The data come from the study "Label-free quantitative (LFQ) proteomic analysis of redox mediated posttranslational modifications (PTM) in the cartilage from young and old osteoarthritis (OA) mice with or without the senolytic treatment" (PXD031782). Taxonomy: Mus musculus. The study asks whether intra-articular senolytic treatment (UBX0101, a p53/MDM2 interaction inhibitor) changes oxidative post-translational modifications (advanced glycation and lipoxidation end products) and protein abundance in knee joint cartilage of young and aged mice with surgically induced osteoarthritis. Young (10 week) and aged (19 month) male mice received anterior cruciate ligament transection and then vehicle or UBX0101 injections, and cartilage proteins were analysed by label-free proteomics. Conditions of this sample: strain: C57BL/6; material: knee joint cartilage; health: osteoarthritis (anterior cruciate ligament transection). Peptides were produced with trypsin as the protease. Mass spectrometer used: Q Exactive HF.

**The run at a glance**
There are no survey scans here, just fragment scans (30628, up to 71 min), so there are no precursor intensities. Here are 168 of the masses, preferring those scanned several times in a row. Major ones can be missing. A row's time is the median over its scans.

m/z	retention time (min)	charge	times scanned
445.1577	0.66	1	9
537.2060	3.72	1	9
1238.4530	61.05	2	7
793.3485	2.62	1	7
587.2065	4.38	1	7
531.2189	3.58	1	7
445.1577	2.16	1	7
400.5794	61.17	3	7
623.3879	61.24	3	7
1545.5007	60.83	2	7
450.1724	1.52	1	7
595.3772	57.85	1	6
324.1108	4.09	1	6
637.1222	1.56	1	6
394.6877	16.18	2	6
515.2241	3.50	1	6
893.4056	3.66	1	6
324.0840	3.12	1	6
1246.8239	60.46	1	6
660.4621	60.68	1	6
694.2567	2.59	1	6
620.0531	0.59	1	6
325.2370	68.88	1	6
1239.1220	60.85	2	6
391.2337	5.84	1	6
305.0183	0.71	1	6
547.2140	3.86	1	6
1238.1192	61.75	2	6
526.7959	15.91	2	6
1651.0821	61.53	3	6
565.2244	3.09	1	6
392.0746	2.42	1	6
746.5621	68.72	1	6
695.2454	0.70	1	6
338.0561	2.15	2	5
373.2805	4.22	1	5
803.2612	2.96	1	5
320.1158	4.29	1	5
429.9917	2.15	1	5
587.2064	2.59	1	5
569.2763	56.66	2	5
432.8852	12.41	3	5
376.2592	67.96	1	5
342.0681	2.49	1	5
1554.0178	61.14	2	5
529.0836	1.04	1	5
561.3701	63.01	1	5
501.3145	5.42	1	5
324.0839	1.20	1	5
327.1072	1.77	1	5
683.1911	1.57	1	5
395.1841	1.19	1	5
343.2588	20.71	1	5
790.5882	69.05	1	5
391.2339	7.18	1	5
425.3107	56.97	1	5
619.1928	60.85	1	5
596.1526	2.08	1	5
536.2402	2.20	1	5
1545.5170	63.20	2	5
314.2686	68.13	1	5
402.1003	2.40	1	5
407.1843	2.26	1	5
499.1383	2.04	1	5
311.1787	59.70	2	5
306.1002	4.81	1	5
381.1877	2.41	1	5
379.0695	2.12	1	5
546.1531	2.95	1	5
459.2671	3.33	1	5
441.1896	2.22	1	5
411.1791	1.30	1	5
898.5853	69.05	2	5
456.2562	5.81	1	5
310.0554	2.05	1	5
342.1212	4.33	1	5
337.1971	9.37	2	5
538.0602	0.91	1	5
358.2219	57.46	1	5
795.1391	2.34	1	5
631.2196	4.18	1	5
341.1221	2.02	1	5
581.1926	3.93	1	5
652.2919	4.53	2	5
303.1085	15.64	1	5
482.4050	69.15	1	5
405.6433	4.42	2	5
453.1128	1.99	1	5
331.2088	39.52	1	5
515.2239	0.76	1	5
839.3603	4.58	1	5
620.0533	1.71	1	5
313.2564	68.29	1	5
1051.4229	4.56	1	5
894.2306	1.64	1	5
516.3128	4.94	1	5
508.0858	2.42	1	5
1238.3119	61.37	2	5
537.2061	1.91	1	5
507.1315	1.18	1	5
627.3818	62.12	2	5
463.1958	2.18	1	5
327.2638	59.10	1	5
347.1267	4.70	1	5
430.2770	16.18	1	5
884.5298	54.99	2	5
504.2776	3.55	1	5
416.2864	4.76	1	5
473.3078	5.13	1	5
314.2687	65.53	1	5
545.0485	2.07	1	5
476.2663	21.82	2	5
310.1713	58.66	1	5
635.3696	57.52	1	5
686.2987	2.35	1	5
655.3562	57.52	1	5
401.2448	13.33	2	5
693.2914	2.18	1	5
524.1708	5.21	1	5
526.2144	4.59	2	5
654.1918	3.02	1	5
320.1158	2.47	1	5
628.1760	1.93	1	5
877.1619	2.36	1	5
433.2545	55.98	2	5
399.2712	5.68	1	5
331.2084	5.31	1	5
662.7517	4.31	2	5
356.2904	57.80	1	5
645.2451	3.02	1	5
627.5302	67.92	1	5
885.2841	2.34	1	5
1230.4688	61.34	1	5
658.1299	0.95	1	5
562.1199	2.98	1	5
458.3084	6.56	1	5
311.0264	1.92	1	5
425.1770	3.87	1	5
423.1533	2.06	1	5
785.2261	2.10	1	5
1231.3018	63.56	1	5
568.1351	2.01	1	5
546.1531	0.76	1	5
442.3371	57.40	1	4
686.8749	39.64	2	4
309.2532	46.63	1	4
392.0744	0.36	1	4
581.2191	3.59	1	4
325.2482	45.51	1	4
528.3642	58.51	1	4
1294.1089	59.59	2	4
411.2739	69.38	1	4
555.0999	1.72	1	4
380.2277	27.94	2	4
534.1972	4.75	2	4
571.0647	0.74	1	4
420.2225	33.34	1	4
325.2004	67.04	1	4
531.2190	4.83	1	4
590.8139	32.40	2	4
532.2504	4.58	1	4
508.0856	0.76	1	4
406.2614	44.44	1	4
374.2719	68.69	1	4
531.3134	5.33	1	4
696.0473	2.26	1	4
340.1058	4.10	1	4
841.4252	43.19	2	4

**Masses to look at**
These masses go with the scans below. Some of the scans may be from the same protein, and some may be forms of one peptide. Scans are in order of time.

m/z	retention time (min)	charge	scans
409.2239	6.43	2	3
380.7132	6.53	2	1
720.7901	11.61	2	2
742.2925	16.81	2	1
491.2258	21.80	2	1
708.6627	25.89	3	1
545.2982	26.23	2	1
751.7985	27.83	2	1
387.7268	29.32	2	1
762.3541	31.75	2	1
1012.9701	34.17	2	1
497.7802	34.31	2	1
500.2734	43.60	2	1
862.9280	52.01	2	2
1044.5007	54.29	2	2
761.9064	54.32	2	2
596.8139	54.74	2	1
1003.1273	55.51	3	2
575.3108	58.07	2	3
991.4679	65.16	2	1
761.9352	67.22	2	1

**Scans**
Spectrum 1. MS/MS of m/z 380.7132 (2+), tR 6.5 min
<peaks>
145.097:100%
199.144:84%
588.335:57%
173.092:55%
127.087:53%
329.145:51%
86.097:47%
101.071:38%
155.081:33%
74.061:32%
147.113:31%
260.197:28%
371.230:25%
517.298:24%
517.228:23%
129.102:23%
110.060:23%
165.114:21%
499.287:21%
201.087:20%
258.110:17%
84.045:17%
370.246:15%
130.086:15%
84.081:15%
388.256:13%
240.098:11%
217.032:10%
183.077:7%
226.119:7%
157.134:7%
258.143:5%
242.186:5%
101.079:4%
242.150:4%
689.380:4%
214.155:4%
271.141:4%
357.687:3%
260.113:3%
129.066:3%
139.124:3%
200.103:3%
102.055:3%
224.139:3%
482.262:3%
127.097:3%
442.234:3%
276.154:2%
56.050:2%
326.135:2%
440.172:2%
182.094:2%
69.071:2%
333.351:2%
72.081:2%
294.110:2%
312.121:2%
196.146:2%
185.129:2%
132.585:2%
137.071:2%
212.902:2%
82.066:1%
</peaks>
What it could be:
- ATAEQLK, very high
From: Albumin (Alb, P07724)
Matched peaks: {"145.097": "a2", "588.335": "y5", "173.092": "b2", "329.145": "int AEQ", "86.097": "imm(L/I)", "101.071": "imm(Q)", "155.081": "b2-H2O", "74.061": "imm(T)", "147.113": "y1", "260.197": "y2", "371.230": "y3-NH3", "517.298": "y4", "129.102": "y1-H2O", "499.287": "y4-H2O", "201.087": "int AE", "258.110": "int EQ", "84.045": "imm(E-H2O)", "370.246": "y3-H2O", "130.086": "y1-NH3", "84.081": "imm(K-NH3)", "388.256": "y3", "240.098": "int EQ-H2O", "183.077": "int AE-H2O", "226.119": "b3-H2O", "242.186": "y2-H2O", "242.150": "int QL", "689.380": "y6", "214.155": "int QL-CO", "102.055": "imm(E)"}

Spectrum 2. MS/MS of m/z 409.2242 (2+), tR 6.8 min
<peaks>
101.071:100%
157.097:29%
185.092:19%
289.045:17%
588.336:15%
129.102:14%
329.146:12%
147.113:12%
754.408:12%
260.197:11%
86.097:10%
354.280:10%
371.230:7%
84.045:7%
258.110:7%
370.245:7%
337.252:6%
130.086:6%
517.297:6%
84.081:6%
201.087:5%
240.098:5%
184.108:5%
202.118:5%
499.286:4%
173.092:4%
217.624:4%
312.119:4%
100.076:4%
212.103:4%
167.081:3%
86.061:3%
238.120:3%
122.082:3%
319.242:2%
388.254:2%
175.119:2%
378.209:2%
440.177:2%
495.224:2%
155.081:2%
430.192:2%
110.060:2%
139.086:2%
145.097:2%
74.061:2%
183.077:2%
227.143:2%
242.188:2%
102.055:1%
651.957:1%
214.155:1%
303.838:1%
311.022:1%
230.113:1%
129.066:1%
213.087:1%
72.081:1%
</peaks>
Relative to scan 1, the neutral mass is about 57.02 Da heavier. Recurring here: that scan's y1, y2, y3, y4 and y5. Moved by the same mass: that scan's b2 to 230.113.
What it could be:
- (+57.02)-ATAEQLK, high
From: Albumin (Alb, P07724)
Matched peaks: {"101.071": "a1", "588.336": "y5", "129.102": "y1-H2O", "329.146": "int AEQ", "147.113": "y1", "260.197": "y2", "86.097": "imm(L/I)", "371.230": "y3-NH3", "84.045": "imm(E-H2O)", "258.110": "int EQ", "370.245": "y3-H2O", "130.086": "y1-NH3", "517.297": "y4", "84.081": "imm(K-NH3)", "201.087": "int AE", "240.098": "int EQ-H2O", "202.118": "a2", "499.286": "y4-H2O", "173.092": "int TA", "212.103": "b2-H2O", "388.254": "y3", "155.081": "int TA-H2O", "430.192": "b4", "145.097": "int TA-CO", "74.061": "imm(T)", "183.077": "int AE-H2O", "242.188": "y2-H2O", "102.055": "imm(E)", "230.113": "b2", "129.066": "b1"}

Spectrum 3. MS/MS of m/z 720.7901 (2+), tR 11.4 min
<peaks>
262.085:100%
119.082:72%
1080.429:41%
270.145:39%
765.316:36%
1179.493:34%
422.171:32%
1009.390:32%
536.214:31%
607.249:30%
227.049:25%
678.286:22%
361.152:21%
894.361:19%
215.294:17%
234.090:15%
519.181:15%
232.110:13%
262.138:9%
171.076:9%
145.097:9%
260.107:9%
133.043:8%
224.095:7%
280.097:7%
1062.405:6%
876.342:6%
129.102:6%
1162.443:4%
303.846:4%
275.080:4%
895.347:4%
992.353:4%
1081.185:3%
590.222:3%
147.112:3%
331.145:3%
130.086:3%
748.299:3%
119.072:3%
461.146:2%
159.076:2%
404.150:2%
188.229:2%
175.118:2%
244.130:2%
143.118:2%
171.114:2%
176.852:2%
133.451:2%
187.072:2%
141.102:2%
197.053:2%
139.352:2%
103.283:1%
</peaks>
What it could be:
- TC(+57.02)VADESAANC(+57.02)DK, very high
From: Albumin (Alb, P07724)
Matched peaks: {"262.085": "b2", "1080.429": "y10", "765.316": "y7", "1179.493": "y11", "422.171": "y3", "1009.390": "y9", "536.214": "y4", "607.249": "y5", "678.286": "y6", "361.152": "b3", "894.361": "y8", "234.090": "a2", "519.181": "y4-NH3", "232.110": "int C(+57.02)V-CO", "262.138": "y2", "260.107": "int C(+57.02)V", "133.043": "imm(C(cam))", "1062.405": "y10-H2O", "876.342": "y8-H2O", "129.102": "y1-H2O", "275.080": "int NC(+57.02)", "992.353": "y9-NH3", "590.222": "y5-NH3", "147.112": "y1", "331.145": "int C(+57.02)VA", "130.086": "y1-NH3", "748.299": "y7-NH3", "461.146": "int ANC(+57.02)D", "159.076": "int SA", "244.130": "y2-H2O", "143.118": "int VA-CO", "171.114": "int VA", "187.072": "int AD"}

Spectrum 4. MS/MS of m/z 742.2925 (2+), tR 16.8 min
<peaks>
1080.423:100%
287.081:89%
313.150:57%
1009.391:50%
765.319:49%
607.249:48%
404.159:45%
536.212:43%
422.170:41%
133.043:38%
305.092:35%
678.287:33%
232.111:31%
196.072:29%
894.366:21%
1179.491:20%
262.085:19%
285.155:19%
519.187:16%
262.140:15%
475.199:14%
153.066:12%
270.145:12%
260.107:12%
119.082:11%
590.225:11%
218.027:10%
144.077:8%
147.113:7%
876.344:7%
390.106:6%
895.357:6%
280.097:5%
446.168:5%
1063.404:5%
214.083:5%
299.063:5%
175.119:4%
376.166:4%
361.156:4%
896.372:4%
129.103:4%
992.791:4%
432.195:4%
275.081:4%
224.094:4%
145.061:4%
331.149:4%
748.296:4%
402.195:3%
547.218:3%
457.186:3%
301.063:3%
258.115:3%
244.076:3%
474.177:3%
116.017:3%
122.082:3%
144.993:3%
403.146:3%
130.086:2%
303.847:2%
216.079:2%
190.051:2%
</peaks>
Relative to scan 3, this peptide measures about 43.00 Da heavier. Recurring here: that scan's y4, y5, y6, y7, y8, y9, y10 and y11. Shifted by that mass: that scan's b2 to 305.092, b3 to 404.159.
What it could be:
- (+43.01)-TC(+57.02)VADESAANC(+57.02)DK, high
From: Albumin (Alb, P07724)
Matched peaks: {"1080.423": "y10", "287.081": "b2-H2O", "1009.391": "y9", "765.319": "y7", "607.249": "y5", "404.159": "b3", "536.212": "y4", "422.170": "y3", "133.043": "imm(C(cam))", "305.092": "b2", "678.287": "y6", "232.111": "int C(+57.02)V-CO", "894.366": "y8", "1179.491": "y11", "519.187": "y4-NH3", "262.140": "y2", "475.199": "b4", "260.107": "int C(+57.02)V", "590.225": "b5", "147.113": "y1", "876.344": "y8-H2O", "390.106": "int NC(+57.02)D", "446.168": "int C(+57.02)VAD", "1063.404": "y10-NH3", "376.166": "a3", "129.103": "y1-H2O", "275.081": "int NC(+57.02)", "145.061": "b1", "748.296": "y7-NH3", "457.186": "b4-H2O", "403.146": "int ADES", "130.086": "y1-NH3"}

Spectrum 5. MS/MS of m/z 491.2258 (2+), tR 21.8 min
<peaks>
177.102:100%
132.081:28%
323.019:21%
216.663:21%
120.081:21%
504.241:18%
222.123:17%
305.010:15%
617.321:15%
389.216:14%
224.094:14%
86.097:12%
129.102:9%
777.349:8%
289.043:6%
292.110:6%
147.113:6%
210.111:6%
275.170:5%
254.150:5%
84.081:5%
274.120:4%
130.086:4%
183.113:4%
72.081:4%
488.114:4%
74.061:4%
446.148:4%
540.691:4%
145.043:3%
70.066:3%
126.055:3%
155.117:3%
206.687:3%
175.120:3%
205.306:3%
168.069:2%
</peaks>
What it could be: no reliable match

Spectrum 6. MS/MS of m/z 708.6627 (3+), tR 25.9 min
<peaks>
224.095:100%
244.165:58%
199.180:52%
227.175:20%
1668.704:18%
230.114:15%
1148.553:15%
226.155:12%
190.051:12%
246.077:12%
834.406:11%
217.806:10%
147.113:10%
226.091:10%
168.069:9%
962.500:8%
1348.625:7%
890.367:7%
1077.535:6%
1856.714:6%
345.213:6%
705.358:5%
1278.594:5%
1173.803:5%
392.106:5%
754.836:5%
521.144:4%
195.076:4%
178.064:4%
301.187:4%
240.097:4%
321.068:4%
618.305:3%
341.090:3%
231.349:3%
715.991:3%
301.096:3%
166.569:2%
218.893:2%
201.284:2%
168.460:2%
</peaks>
What it could be:
- ILTQC(+57.02)C(+57.02)AEADKESC(+57.02)LTPK, very high
From: Albumin (Alb, P07724)
Matched peaks: {"244.165": "y2", "199.180": "a2", "227.175": "b2", "1668.704": "y14", "230.114": "int TQ", "1148.553": "y10", "226.155": "y2-H2O", "834.406": "y7", "147.113": "y1", "962.500": "y8", "1348.625": "y12", "890.367": "y15-NH3 2+", "1077.535": "y9", "345.213": "y3", "705.358": "y6", "392.106": "int C(+57.02)C(+57.02)A", "754.836": "y13 2+", "521.144": "int C(+57.02)C(+57.02)AE", "321.068": "int C(+57.02)C(+57.02)"}

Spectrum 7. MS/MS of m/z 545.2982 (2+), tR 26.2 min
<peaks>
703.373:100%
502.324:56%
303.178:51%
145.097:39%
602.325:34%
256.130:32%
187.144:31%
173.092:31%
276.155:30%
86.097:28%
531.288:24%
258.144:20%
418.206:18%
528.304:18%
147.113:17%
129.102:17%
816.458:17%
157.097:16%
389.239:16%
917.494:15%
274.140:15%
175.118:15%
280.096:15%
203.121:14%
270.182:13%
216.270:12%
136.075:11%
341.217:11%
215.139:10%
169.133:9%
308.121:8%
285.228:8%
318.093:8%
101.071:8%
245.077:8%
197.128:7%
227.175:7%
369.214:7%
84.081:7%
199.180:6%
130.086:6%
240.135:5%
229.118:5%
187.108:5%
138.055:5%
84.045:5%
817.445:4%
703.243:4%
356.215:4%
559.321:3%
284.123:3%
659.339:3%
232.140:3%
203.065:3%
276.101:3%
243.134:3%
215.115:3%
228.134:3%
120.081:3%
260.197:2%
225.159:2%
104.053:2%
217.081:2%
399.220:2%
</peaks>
What it could be:
- TATITALDAGR, very high
From: Tenascin XB (Tnxb, A0A5F8MPH8)
Matched peaks: {"703.373": "y7", "303.178": "y3", "145.097": "a2", "602.325": "y6", "256.130": "b3-H2O", "187.144": "int TI-CO", "173.092": "b2", "86.097": "imm(L/I)", "531.288": "y5", "418.206": "y4", "816.458": "y8", "917.494": "y9", "274.140": "b3", "175.118": "y1", "215.139": "int TI", "197.128": "int TI-H2O", "369.214": "b4-H2O", "229.118": "int LD", "232.140": "y2", "215.115": "y2-NH3"}

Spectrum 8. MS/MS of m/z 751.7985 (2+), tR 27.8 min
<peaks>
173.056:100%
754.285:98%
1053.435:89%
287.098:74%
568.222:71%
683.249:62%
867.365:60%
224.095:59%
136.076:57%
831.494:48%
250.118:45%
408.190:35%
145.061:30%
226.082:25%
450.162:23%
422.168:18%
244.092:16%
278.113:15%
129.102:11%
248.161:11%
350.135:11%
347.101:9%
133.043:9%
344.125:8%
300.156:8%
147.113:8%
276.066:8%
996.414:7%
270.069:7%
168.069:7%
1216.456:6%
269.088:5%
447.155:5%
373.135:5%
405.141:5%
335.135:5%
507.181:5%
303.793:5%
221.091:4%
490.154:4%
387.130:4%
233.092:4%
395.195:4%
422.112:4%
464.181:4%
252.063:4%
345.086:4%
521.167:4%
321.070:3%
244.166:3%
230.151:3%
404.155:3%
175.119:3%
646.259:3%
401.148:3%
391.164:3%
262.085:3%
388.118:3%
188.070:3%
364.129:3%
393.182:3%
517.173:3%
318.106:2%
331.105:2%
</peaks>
What it could be:
- (+43.01)-ENYGELADC(+57.02)C(+57.02)TK, high
From: Albumin (Alb, P07724)
Matched peaks: {"173.056": "b1", "754.285": "y6", "1053.435": "y9", "287.098": "b2", "568.222": "y4", "683.249": "y5", "867.365": "y7", "136.076": "imm(Y)", "250.118": "int NY-CO", "408.190": "y3", "145.061": "a1", "450.162": "b3", "422.168": "a3", "278.113": "int NY", "129.102": "y1-H2O", "248.161": "y2", "350.135": "int YGE", "347.101": "int ADC(+57.02)", "133.043": "imm(C(cam))", "300.156": "int GEL", "147.113": "y1", "276.066": "int DC(+57.02)", "996.414": "y8", "270.069": "b2-NH3", "269.088": "b2-H2O", "335.135": "int NYG", "507.181": "b4", "221.091": "int YG", "490.154": "b4-NH3", "464.181": "int NYGE", "321.070": "int C(+57.02)C(+57.02)", "230.151": "y2-H2O", "391.164": "y3-NH3", "262.085": "int C(+57.02)T"}

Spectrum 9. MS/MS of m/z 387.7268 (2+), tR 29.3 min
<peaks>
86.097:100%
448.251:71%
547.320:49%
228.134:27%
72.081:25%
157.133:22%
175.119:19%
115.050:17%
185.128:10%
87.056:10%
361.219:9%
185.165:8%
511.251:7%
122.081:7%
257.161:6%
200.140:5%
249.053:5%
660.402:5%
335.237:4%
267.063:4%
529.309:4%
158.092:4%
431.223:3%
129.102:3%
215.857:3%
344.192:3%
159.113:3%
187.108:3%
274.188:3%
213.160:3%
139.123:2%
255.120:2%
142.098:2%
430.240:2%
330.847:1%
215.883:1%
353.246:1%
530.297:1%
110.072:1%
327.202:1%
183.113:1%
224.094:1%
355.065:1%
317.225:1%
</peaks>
What it could be:
- (+43.01)-ALVSSVR, moderate
- NIVSSVR, very low
The fragments do not clearly separate these candidates.
From: Albumin (Alb, P07724), if the peptide is right
Matched peaks under the best match: {"86.097": "imm(L/I)", "448.251": "y4", "547.320": "y5", "228.134": "b2", "72.081": "imm(V)", "175.119": "y1", "115.050": "b1", "87.056": "a1", "361.219": "y3", "185.165": "int LV-CO", "257.161": "y2-NH3", "200.140": "a2", "660.402": "y6", "529.309": "y5-H2O", "158.092": "y1-NH3", "431.223": "y4-NH3", "344.192": "y3-NH3", "159.113": "int VS-CO", "187.108": "int VS", "274.188": "y2", "213.160": "int LV", "430.240": "y4-H2O", "530.297": "y5-NH3", "327.202": "b3"}

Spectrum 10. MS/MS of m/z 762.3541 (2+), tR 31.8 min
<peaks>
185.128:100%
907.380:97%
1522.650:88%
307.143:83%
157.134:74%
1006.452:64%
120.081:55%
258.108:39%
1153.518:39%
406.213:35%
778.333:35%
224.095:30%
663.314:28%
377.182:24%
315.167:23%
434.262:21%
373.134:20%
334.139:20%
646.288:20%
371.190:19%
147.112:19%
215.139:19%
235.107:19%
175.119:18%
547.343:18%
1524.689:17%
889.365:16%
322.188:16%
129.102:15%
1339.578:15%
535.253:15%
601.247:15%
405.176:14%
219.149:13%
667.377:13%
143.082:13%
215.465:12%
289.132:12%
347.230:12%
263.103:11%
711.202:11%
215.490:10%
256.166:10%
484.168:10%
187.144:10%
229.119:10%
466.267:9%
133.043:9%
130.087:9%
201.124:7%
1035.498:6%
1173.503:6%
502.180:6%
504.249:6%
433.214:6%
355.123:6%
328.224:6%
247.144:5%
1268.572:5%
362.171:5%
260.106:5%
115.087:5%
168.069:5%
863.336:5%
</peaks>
What it could be:
- IAADFVEDQEVC(+57.02)K, very high
From: Albumin (Alb, P07724)
Matched peaks: {"185.128": "b2", "907.380": "y7", "307.143": "y2", "157.134": "a2", "1006.452": "y8", "120.081": "imm(F)", "258.108": "int QE", "1153.518": "y9", "406.213": "y3", "778.333": "y6", "663.314": "y5", "373.134": "int EDQ", "334.139": "int ADF", "646.288": "y5-NH3", "371.190": "b4", "147.112": "y1", "235.107": "int DF-CO", "889.365": "y7-H2O", "129.102": "y1-H2O", "1339.578": "y11", "535.253": "y4", "405.176": "int AADF", "219.149": "int FV-CO", "143.082": "int AA", "289.132": "y2-H2O", "263.103": "int DF", "256.166": "b3", "229.119": "int VE", "133.043": "imm(C(cam))", "130.087": "y1-NH3", "201.124": "int VE-CO", "502.180": "int EDQE", "355.123": "int EDQ-H2O", "247.144": "int FV", "362.171": "int DFV", "260.106": "int VC(+57.02)", "115.087": "int AA-CO"}

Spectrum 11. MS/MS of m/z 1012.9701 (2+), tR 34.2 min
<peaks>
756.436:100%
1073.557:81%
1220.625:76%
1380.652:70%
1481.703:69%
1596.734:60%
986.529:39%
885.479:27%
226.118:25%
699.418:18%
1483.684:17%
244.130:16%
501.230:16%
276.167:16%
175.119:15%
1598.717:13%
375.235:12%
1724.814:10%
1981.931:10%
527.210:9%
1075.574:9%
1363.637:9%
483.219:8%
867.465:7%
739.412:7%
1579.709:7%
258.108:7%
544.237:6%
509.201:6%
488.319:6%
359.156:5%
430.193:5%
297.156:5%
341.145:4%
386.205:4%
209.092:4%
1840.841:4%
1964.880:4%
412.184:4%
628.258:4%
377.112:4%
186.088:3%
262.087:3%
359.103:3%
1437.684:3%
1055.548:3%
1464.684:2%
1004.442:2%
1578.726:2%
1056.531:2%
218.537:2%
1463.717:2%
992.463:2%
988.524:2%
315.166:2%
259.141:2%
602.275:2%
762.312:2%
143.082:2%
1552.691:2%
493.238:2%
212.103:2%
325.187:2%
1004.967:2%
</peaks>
What it could be:
- (+43.01)-AADKDTC(+57.02)FSTEGPNLVTR, moderate
- AADK(+43.01)DTC(+57.02)FSTEGPNLVTR, very low
Same sequence; the site is what is uncertain.
From: Albumin (Alb, P07724)
Matched peaks under the best match: {"756.436": "y7", "1073.557": "y10", "1220.625": "y11", "1380.652": "y12", "1481.703": "y13", "1596.734": "y14", "986.529": "y9", "885.479": "y8", "699.418": "y6", "244.130": "int DK", "276.167": "y2", "175.119": "y1", "375.235": "y3", "1724.814": "y15", "527.210": "b5-NH3", "1363.637": "y12-NH3", "867.465": "y8-H2O", "739.412": "y7-NH3", "1579.709": "y14-NH3", "544.237": "b5", "488.319": "y4", "359.156": "int DKD", "430.193": "int ADKD", "412.184": "b4-NH3", "628.258": "b6-NH3", "377.112": "int DTC(+57.02)", "186.088": "b2", "262.087": "int TC(+57.02)", "359.103": "int DTC(+57.02)-H2O", "1055.548": "y10-H2O", "1464.684": "y13-NH3", "1578.726": "y14-H2O", "1056.531": "y10-NH3", "315.166": "int ADK", "259.141": "y2-NH3", "212.103": "int PN", "325.187": "int PNL"}

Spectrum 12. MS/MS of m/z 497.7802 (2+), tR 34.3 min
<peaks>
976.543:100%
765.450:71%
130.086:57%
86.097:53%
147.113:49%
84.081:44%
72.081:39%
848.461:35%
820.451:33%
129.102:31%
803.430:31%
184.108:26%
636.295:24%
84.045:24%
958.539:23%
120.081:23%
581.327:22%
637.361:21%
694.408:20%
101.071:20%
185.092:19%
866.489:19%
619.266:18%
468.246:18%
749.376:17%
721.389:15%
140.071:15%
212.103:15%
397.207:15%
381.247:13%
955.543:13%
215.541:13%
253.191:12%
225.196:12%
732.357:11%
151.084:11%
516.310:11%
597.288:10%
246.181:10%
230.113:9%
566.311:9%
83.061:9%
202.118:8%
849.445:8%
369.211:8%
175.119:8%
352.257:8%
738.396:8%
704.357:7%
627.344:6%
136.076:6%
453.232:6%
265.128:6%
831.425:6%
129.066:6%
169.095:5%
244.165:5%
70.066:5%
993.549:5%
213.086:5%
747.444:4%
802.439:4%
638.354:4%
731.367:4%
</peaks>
What it could be:
- QTALAELVK plus a sodium ion in place of a proton (+21.982 Da), site not determined, high
From: Albumin (Alb, P07724)
Matched peaks: {"765.450": "y7", "130.086": "y1-NH3", "86.097": "imm(L/I)", "147.113": "y1", "84.081": "imm(K-NH3)", "72.081": "imm(V)", "129.102": "y1-H2O", "636.295": "b6", "84.045": "imm(Q-NH3)", "581.327": "y5", "694.408": "y6", "101.071": "a1", "866.489": "y8", "619.266": "b6-NH3", "468.246": "b5-NH3", "749.376": "b7", "721.389": "a7", "212.103": "b2-H2O", "397.207": "b4-NH3", "732.357": "b7-NH3", "246.181": "y2", "230.113": "b2", "202.118": "a2", "831.425": "b8-NH3", "213.086": "b2-NH3", "747.444": "y7-H2O", "731.367": "b7-H2O"}

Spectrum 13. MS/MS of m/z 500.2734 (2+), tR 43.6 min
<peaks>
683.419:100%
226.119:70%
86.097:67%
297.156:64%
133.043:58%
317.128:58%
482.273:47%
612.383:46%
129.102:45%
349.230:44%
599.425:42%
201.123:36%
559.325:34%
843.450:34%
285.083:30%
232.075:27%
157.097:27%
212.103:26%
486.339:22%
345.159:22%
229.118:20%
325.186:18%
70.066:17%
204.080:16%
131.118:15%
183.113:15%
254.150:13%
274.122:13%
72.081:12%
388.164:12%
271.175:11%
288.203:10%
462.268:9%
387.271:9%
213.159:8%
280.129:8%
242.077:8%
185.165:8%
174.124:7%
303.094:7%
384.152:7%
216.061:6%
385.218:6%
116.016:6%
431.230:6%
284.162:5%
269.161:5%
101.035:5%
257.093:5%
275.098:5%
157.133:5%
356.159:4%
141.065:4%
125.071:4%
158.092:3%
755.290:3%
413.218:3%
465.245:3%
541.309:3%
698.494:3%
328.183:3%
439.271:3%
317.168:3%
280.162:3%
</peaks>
What it could be:
- (+43.01)-LC(+57.02)AIPNLR, high
From: Albumin (Alb, P07724)
Matched peaks: {"683.419": "y6", "86.097": "imm(L/I)", "133.043": "imm(C(cam))", "317.128": "b2", "482.273": "y4-NH3", "612.383": "y5", "129.102": "a1", "843.450": "y7", "157.097": "b1", "345.159": "int C(+57.02)AI", "325.186": "int IPN", "70.066": "imm(P)", "388.164": "b3", "271.175": "y2-NH3", "288.203": "y2", "385.218": "y3-NH3", "158.092": "y1-NH3"}

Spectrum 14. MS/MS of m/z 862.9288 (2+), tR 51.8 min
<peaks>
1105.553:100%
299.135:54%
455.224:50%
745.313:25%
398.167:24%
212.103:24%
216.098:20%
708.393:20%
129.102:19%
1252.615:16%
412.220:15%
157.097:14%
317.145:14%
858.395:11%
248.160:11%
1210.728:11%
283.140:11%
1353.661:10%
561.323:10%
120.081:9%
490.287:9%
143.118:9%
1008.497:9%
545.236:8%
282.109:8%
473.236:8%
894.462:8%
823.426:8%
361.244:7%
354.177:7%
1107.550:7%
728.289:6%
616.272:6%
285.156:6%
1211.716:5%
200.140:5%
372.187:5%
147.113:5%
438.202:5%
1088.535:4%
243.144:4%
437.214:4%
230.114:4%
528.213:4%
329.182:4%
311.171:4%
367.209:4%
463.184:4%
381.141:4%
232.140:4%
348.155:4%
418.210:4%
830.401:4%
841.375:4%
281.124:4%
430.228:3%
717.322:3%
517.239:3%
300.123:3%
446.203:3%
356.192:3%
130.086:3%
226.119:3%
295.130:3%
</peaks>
What it could be:
- (+43.01)-LSQTFPNADFAEITK, high
From: Albumin (Alb, P07724)
Matched peaks: {"1105.553": "y10", "299.135": "int SQT-H2O", "455.224": "b4-H2O", "398.167": "int PNAD", "212.103": "int PN", "216.098": "int SQ", "708.393": "y6", "129.102": "a1", "1252.615": "y11", "412.220": "y7 2+", "157.097": "b1", "317.145": "int SQT", "248.160": "y2", "283.140": "int PNA", "1353.661": "y12", "561.323": "y5", "120.081": "imm(F)", "490.287": "y4", "1008.497": "y9", "545.236": "int PNADF", "473.236": "b4", "894.462": "y8", "823.426": "y7", "361.244": "y3", "354.177": "b3-H2O", "616.272": "int PNADFA", "372.187": "b3", "147.113": "y1", "1088.535": "y10-NH3", "230.114": "int QT", "463.184": "int DFAE", "348.155": "int FAE", "130.086": "y1-NH3", "226.119": "b2-H2O"}

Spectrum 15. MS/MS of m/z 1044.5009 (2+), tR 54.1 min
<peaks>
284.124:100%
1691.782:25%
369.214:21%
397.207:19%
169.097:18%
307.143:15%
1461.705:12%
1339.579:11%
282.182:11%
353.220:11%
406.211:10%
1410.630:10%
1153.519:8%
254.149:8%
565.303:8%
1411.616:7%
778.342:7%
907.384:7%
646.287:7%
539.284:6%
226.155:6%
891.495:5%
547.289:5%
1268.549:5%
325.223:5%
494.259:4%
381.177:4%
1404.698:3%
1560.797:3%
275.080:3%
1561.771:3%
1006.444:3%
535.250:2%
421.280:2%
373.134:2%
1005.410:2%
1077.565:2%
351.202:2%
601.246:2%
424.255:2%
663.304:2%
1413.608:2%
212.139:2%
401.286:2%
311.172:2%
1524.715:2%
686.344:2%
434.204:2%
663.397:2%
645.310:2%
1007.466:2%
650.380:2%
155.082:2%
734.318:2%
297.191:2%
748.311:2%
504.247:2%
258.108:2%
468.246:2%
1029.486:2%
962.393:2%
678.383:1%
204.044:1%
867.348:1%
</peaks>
Against scan 10, the neutral mass is about 564.29 Da heavier. Shared peaks include scan 10's y3, y4, y5, y6, y7, y8, y9 and y11.
What it could be:
- PADLPAIAADFVEDQEVC(+57.02)K, very high
From: Albumin (Alb, P07724)
Matched peaks: {"284.124": "b3", "1691.782": "y15", "369.214": "a4", "397.207": "b4", "169.097": "b2", "307.143": "y2", "1339.579": "y11", "282.182": "int LPA", "353.220": "int PAIA", "406.211": "y3", "1410.630": "y12", "1153.519": "y9", "565.303": "b6", "778.342": "y6", "907.384": "y7", "646.287": "y5-NH3", "539.284": "int PAIAAD", "547.289": "b6-H2O", "1268.549": "y10", "494.259": "b5", "1006.444": "y8", "535.250": "y4", "373.134": "int EDQ", "424.255": "int PAIAA", "663.304": "y5", "645.310": "y5-H2O", "258.108": "int QE", "678.383": "b7"}

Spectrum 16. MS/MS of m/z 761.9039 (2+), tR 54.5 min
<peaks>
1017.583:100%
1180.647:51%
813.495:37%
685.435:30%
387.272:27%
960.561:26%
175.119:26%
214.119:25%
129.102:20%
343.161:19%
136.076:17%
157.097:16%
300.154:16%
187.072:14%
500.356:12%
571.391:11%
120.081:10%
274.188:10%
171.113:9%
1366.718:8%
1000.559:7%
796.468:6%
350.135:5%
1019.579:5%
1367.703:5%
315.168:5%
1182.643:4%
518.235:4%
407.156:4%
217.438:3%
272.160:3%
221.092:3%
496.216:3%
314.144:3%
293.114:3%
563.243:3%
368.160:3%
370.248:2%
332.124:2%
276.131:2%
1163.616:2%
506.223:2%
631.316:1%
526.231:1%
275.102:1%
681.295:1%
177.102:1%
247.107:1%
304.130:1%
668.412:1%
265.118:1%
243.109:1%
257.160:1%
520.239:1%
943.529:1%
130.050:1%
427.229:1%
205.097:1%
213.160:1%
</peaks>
What it could be:
- (+43.01)-LGEYGFQNAILVR, moderate
- (+43.01)-LGEYGFQNALIVR, very low
The sequence fits with Ile and with Leu.
From: Albumin (Alb, P07724)
Matched peaks under the best match: {"1017.583": "y9", "1180.647": "y10", "813.495": "y7", "685.435": "y6", "387.272": "y3", "960.561": "y8", "175.119": "y1", "214.119": "b2", "129.102": "a1", "343.161": "b3", "136.076": "imm(Y)", "157.097": "b1", "187.072": "int GE", "500.356": "y4", "571.391": "y5", "120.081": "imm(F)", "274.188": "y2", "1366.718": "y12", "1000.559": "y9-NH3", "796.468": "y7-NH3", "350.135": "int GEY", "315.168": "a3", "407.156": "int GEYG", "221.092": "int YG", "496.216": "int YGFQ", "314.144": "int QNA", "293.114": "int EY", "563.243": "b5", "368.160": "int YGF", "370.248": "y3-NH3", "332.124": "int GEY-H2O", "1163.616": "y10-NH3", "506.223": "b4", "275.102": "int EY-H2O", "177.102": "int GF-CO", "668.412": "y6-NH3", "265.118": "int EY-CO", "243.109": "int QN", "257.160": "y2-NH3", "943.529": "y8-NH3", "427.229": "int QNAI", "205.097": "int GF", "213.160": "int LV"}

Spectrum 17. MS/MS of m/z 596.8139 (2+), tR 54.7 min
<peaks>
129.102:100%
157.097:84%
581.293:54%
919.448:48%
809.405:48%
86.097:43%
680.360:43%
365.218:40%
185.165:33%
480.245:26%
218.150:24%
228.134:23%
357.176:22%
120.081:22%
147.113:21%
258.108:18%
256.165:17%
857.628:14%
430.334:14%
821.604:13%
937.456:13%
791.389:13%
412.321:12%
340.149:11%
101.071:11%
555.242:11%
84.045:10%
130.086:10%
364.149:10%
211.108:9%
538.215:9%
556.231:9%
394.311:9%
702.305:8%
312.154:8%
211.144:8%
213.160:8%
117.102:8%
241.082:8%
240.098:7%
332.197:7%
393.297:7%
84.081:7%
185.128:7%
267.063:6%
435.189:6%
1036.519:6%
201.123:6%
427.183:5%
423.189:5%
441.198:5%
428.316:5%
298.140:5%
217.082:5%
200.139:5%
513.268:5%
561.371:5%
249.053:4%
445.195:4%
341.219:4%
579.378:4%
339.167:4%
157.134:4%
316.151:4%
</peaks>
What it could be:
- (+43.01)-LVQEVTDFAK, high
From: Albumin (Alb, P07724)
Matched peaks: {"129.102": "a1", "157.097": "b1", "581.293": "y5", "919.448": "y8-H2O", "809.405": "y7", "86.097": "imm(L/I)", "680.360": "y6", "365.218": "y3", "480.245": "y4", "218.150": "y2", "228.134": "int VQ", "357.176": "int VQE", "120.081": "imm(F)", "147.113": "y1", "258.108": "int QE", "256.165": "b2", "937.456": "y8", "791.389": "y7-H2O", "101.071": "imm(Q)", "84.045": "imm(E-H2O)", "130.086": "y1-NH3", "364.149": "int TDF", "240.098": "int QE-H2O", "84.081": "imm(K-NH3)", "435.189": "int TDFA", "201.123": "y2-NH3", "298.140": "int VTD-H2O", "217.082": "int TD", "200.139": "y2-H2O", "513.268": "b4", "445.195": "int EVTD", "339.167": "int VQE-H2O", "316.151": "int VTD"}

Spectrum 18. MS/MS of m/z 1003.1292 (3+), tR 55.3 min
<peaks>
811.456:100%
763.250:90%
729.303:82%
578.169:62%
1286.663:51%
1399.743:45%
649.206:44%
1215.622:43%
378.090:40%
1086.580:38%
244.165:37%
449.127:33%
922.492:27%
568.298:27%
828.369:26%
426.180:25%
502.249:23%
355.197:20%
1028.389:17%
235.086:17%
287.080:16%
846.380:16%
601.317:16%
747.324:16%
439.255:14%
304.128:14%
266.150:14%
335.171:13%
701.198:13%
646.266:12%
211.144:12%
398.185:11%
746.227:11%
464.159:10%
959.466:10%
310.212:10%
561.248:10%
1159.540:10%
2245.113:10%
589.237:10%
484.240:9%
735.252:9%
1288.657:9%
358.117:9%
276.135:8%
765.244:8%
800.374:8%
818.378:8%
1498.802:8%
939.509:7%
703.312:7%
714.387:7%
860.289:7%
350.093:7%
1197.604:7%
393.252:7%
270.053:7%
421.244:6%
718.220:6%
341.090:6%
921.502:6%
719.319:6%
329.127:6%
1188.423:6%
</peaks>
What it could be:
- (+57.02)-C(+57.02)C(+57.02)AEANPPAC(+57.02)YGTVLAEFQPLVEEPK, high
From: Albumin (Alb, P07724)
Matched peaks: {"811.456": "y7", "763.250": "b6", "578.169": "b4", "1286.663": "y11", "1399.743": "y12", "649.206": "b5", "1215.622": "y10", "378.090": "b2", "1086.580": "y9", "244.165": "y2", "449.127": "b3", "922.492": "y8-NH3", "568.298": "int PLVEE", "426.180": "int PPAC(+57.02)", "502.249": "y4", "355.197": "y3-H2O", "1028.389": "b9", "601.317": "y5", "439.255": "int PLVE", "266.150": "int PPA", "646.266": "int PPAC(+57.02)YG", "211.144": "int PL", "746.227": "b6-NH3", "310.212": "int PLV", "2245.113": "y20", "484.240": "y4-H2O", "735.252": "a6", "276.135": "int FQ", "1498.802": "y13", "939.509": "y8", "350.093": "a2", "1197.604": "y10-H2O", "921.502": "y8-H2O", "329.127": "int PAC(+57.02)", "1188.423": "b10"}

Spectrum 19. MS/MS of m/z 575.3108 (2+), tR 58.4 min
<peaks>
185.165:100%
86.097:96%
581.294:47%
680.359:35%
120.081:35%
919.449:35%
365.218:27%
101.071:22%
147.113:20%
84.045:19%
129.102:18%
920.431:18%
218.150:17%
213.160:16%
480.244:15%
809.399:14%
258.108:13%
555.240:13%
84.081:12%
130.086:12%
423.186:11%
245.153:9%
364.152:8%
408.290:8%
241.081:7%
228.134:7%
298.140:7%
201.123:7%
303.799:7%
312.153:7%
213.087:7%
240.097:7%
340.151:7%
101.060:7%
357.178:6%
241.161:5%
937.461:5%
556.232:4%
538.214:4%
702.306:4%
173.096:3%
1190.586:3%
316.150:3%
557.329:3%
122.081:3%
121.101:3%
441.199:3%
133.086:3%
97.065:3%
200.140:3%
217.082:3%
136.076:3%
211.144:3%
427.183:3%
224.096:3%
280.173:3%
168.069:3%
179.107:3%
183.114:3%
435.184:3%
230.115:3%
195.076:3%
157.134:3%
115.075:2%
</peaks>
Relative to scan 17, the neutral mass is about 43.01 Da lighter. Recurring here: that scan's y1, y2, y3, y4, y5, y6, y7 and y8. Shifted by that mass: scan 17's b2 to 213.160.
What it could be:
- LVQEVTDFAK, very high
From: Albumin (Alb, P07724)
Matched peaks: {"185.165": "a2", "86.097": "imm(L/I)", "581.294": "y5", "680.359": "y6", "120.081": "imm(F)", "919.449": "y8-H2O", "365.218": "y3", "101.071": "imm(Q)", "147.113": "y1", "84.045": "imm(E-H2O)", "129.102": "y1-H2O", "920.431": "y8-NH3", "218.150": "y2", "213.160": "b2", "480.244": "y4", "809.399": "y7", "258.108": "int QE", "84.081": "imm(K-NH3)", "130.086": "y1-NH3", "364.152": "int TDF", "228.134": "int VQ", "298.140": "int VTD-H2O", "201.123": "y2-NH3", "240.097": "int QE-H2O", "357.178": "int VQE", "937.461": "y8", "316.150": "int VTD", "200.140": "y2-H2O", "217.082": "int TD", "435.184": "int TDFA", "230.115": "int QE-CO"}

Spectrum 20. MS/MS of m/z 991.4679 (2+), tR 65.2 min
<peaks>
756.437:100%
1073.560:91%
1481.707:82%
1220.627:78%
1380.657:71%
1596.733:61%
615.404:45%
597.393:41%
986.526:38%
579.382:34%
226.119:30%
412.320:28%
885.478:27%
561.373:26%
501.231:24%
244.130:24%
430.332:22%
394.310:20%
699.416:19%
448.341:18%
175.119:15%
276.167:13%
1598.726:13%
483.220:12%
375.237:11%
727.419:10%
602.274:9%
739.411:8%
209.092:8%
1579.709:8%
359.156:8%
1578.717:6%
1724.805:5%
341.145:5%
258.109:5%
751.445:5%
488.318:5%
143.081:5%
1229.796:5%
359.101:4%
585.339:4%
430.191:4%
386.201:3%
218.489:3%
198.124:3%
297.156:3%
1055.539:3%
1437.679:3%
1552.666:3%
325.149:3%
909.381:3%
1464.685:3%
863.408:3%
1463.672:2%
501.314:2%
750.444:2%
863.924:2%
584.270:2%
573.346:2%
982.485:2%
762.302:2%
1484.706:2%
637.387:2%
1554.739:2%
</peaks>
What it could be:
- AADKDTC(+57.02)FSTEGPNLVTR, very high
From: Albumin (Alb, P07724)
Matched peaks: {"756.437": "y7", "1073.560": "y10", "1481.707": "y13", "1220.627": "y11", "1380.657": "y12", "1596.733": "y14", "986.526": "y9", "885.478": "y8", "501.231": "b5", "244.130": "int DK", "699.416": "y6", "175.119": "y1", "276.167": "y2", "483.220": "b5-H2O", "375.237": "y3", "602.274": "b6", "739.411": "y7-NH3", "1579.709": "y14-NH3", "359.156": "int DKD", "1578.717": "y14-H2O", "258.109": "b3", "488.318": "y4", "143.081": "b2", "585.339": "y5-NH3", "430.191": "int ADKD", "386.201": "b4", "1055.539": "y10-H2O", "909.381": "b8", "1464.685": "y13-NH3", "584.270": "b6-H2O", "762.302": "b7"}

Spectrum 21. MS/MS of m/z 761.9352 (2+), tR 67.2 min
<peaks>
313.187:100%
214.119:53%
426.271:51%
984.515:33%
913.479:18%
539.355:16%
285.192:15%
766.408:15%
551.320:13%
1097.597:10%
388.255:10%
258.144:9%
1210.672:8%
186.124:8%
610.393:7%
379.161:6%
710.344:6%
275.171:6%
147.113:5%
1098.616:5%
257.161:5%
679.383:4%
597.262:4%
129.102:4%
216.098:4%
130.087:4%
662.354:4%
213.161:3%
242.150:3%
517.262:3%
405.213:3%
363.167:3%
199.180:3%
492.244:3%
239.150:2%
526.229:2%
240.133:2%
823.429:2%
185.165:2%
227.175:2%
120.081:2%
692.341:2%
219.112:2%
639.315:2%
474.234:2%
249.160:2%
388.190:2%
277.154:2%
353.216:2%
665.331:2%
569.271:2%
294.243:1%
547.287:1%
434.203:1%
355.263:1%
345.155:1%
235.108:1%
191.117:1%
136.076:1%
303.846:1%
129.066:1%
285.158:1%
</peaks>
What it could be:
- (+43.01)-GLVLIAFSQYLQK, high
From: Albumin (Alb, P07724)
Matched peaks: {"313.187": "b3", "214.119": "b2", "426.271": "b4", "984.515": "y8", "913.479": "y7", "539.355": "b5", "285.192": "a3", "766.408": "y6", "551.320": "y4", "1097.597": "y9", "388.255": "y3", "258.144": "y2-NH3", "1210.672": "y10", "186.124": "a2", "610.393": "b6", "379.161": "int SQY", "275.171": "y2", "147.113": "y1", "257.161": "y2-H2O", "679.383": "y5", "129.102": "y1-H2O", "216.098": "int SQ", "130.087": "y1-NH3", "662.354": "y5-NH3", "213.161": "int LV", "242.150": "int LQ", "405.213": "int QYL", "363.167": "int FSQ", "199.180": "int LI-CO", "492.244": "int SQYL", "526.229": "int FSQY", "185.165": "int LV-CO", "227.175": "int LI", "120.081": "imm(F)", "219.112": "int AF", "249.160": "int YL-CO", "277.154": "int YL", "434.203": "int AFSQ", "345.155": "int FSQ-H2O", "235.108": "int FS", "191.117": "int AF-CO", "136.076": "imm(Y)"}

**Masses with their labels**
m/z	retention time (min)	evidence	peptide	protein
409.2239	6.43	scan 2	(+57.02)-ATAEQLK	Alb
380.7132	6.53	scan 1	ATAEQLK	Alb
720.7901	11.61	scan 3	TC(+57.02)VADESAANC(+57.02)DK	Alb
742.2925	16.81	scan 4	(+43.01)-TC(+57.02)VADESAANC(+57.02)DK	Alb
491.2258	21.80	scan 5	no label	-
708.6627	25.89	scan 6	ILTQC(+57.02)C(+57.02)AEADKESC(+57.02)LTPK	Alb
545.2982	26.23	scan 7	TATITALDAGR	Tnxb
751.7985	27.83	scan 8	(+43.01)-ENYGELADC(+57.02)C(+57.02)TK	Alb
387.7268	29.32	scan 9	(+43.01)-ALVSSVR (uncertain)	Alb, if the peptide is right
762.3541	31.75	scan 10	IAADFVEDQEVC(+57.02)K	Alb
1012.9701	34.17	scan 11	(+43.01)-AADKDTC(+57.02)FSTEGPNLVTR (site uncertain)	Alb
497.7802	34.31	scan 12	QTALAELVK + a sodium ion in place of a proton (+21.982 Da) (site open)	Alb
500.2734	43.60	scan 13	(+43.01)-LC(+57.02)AIPNLR	Alb
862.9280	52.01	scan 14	(+43.01)-LSQTFPNADFAEITK	Alb
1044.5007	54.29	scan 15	PADLPAIAADFVEDQEVC(+57.02)K	Alb
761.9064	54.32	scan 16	(+43.01)-LGEYGFQNAILVR (I or L uncertain)	Alb
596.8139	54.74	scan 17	(+43.01)-LVQEVTDFAK	Alb
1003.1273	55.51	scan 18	(+57.02)-C(+57.02)C(+57.02)AEANPPAC(+57.02)YGTVLAEFQPLVEEPK	Alb
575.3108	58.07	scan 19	LVQEVTDFAK	Alb
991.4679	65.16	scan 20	AADKDTC(+57.02)FSTEGPNLVTR	Alb
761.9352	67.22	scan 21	(+43.01)-GLVLIAFSQYLQK	Alb

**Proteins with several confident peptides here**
- Scans 1, 2, 3, 4, 6, 8, 10, 11, 12, 13, 14, 15, 16, 17, 18, 19, 20 and 21: 14 peptides of Albumin (Alb, P07724). These scans cover residues 45-57, 66-88, 98-117, 188-205, 243-257, 323-341, 384-409, 422-434, 550-558, 563-569 and 585-602 of its 608 residues. Scan 9 may belong here too.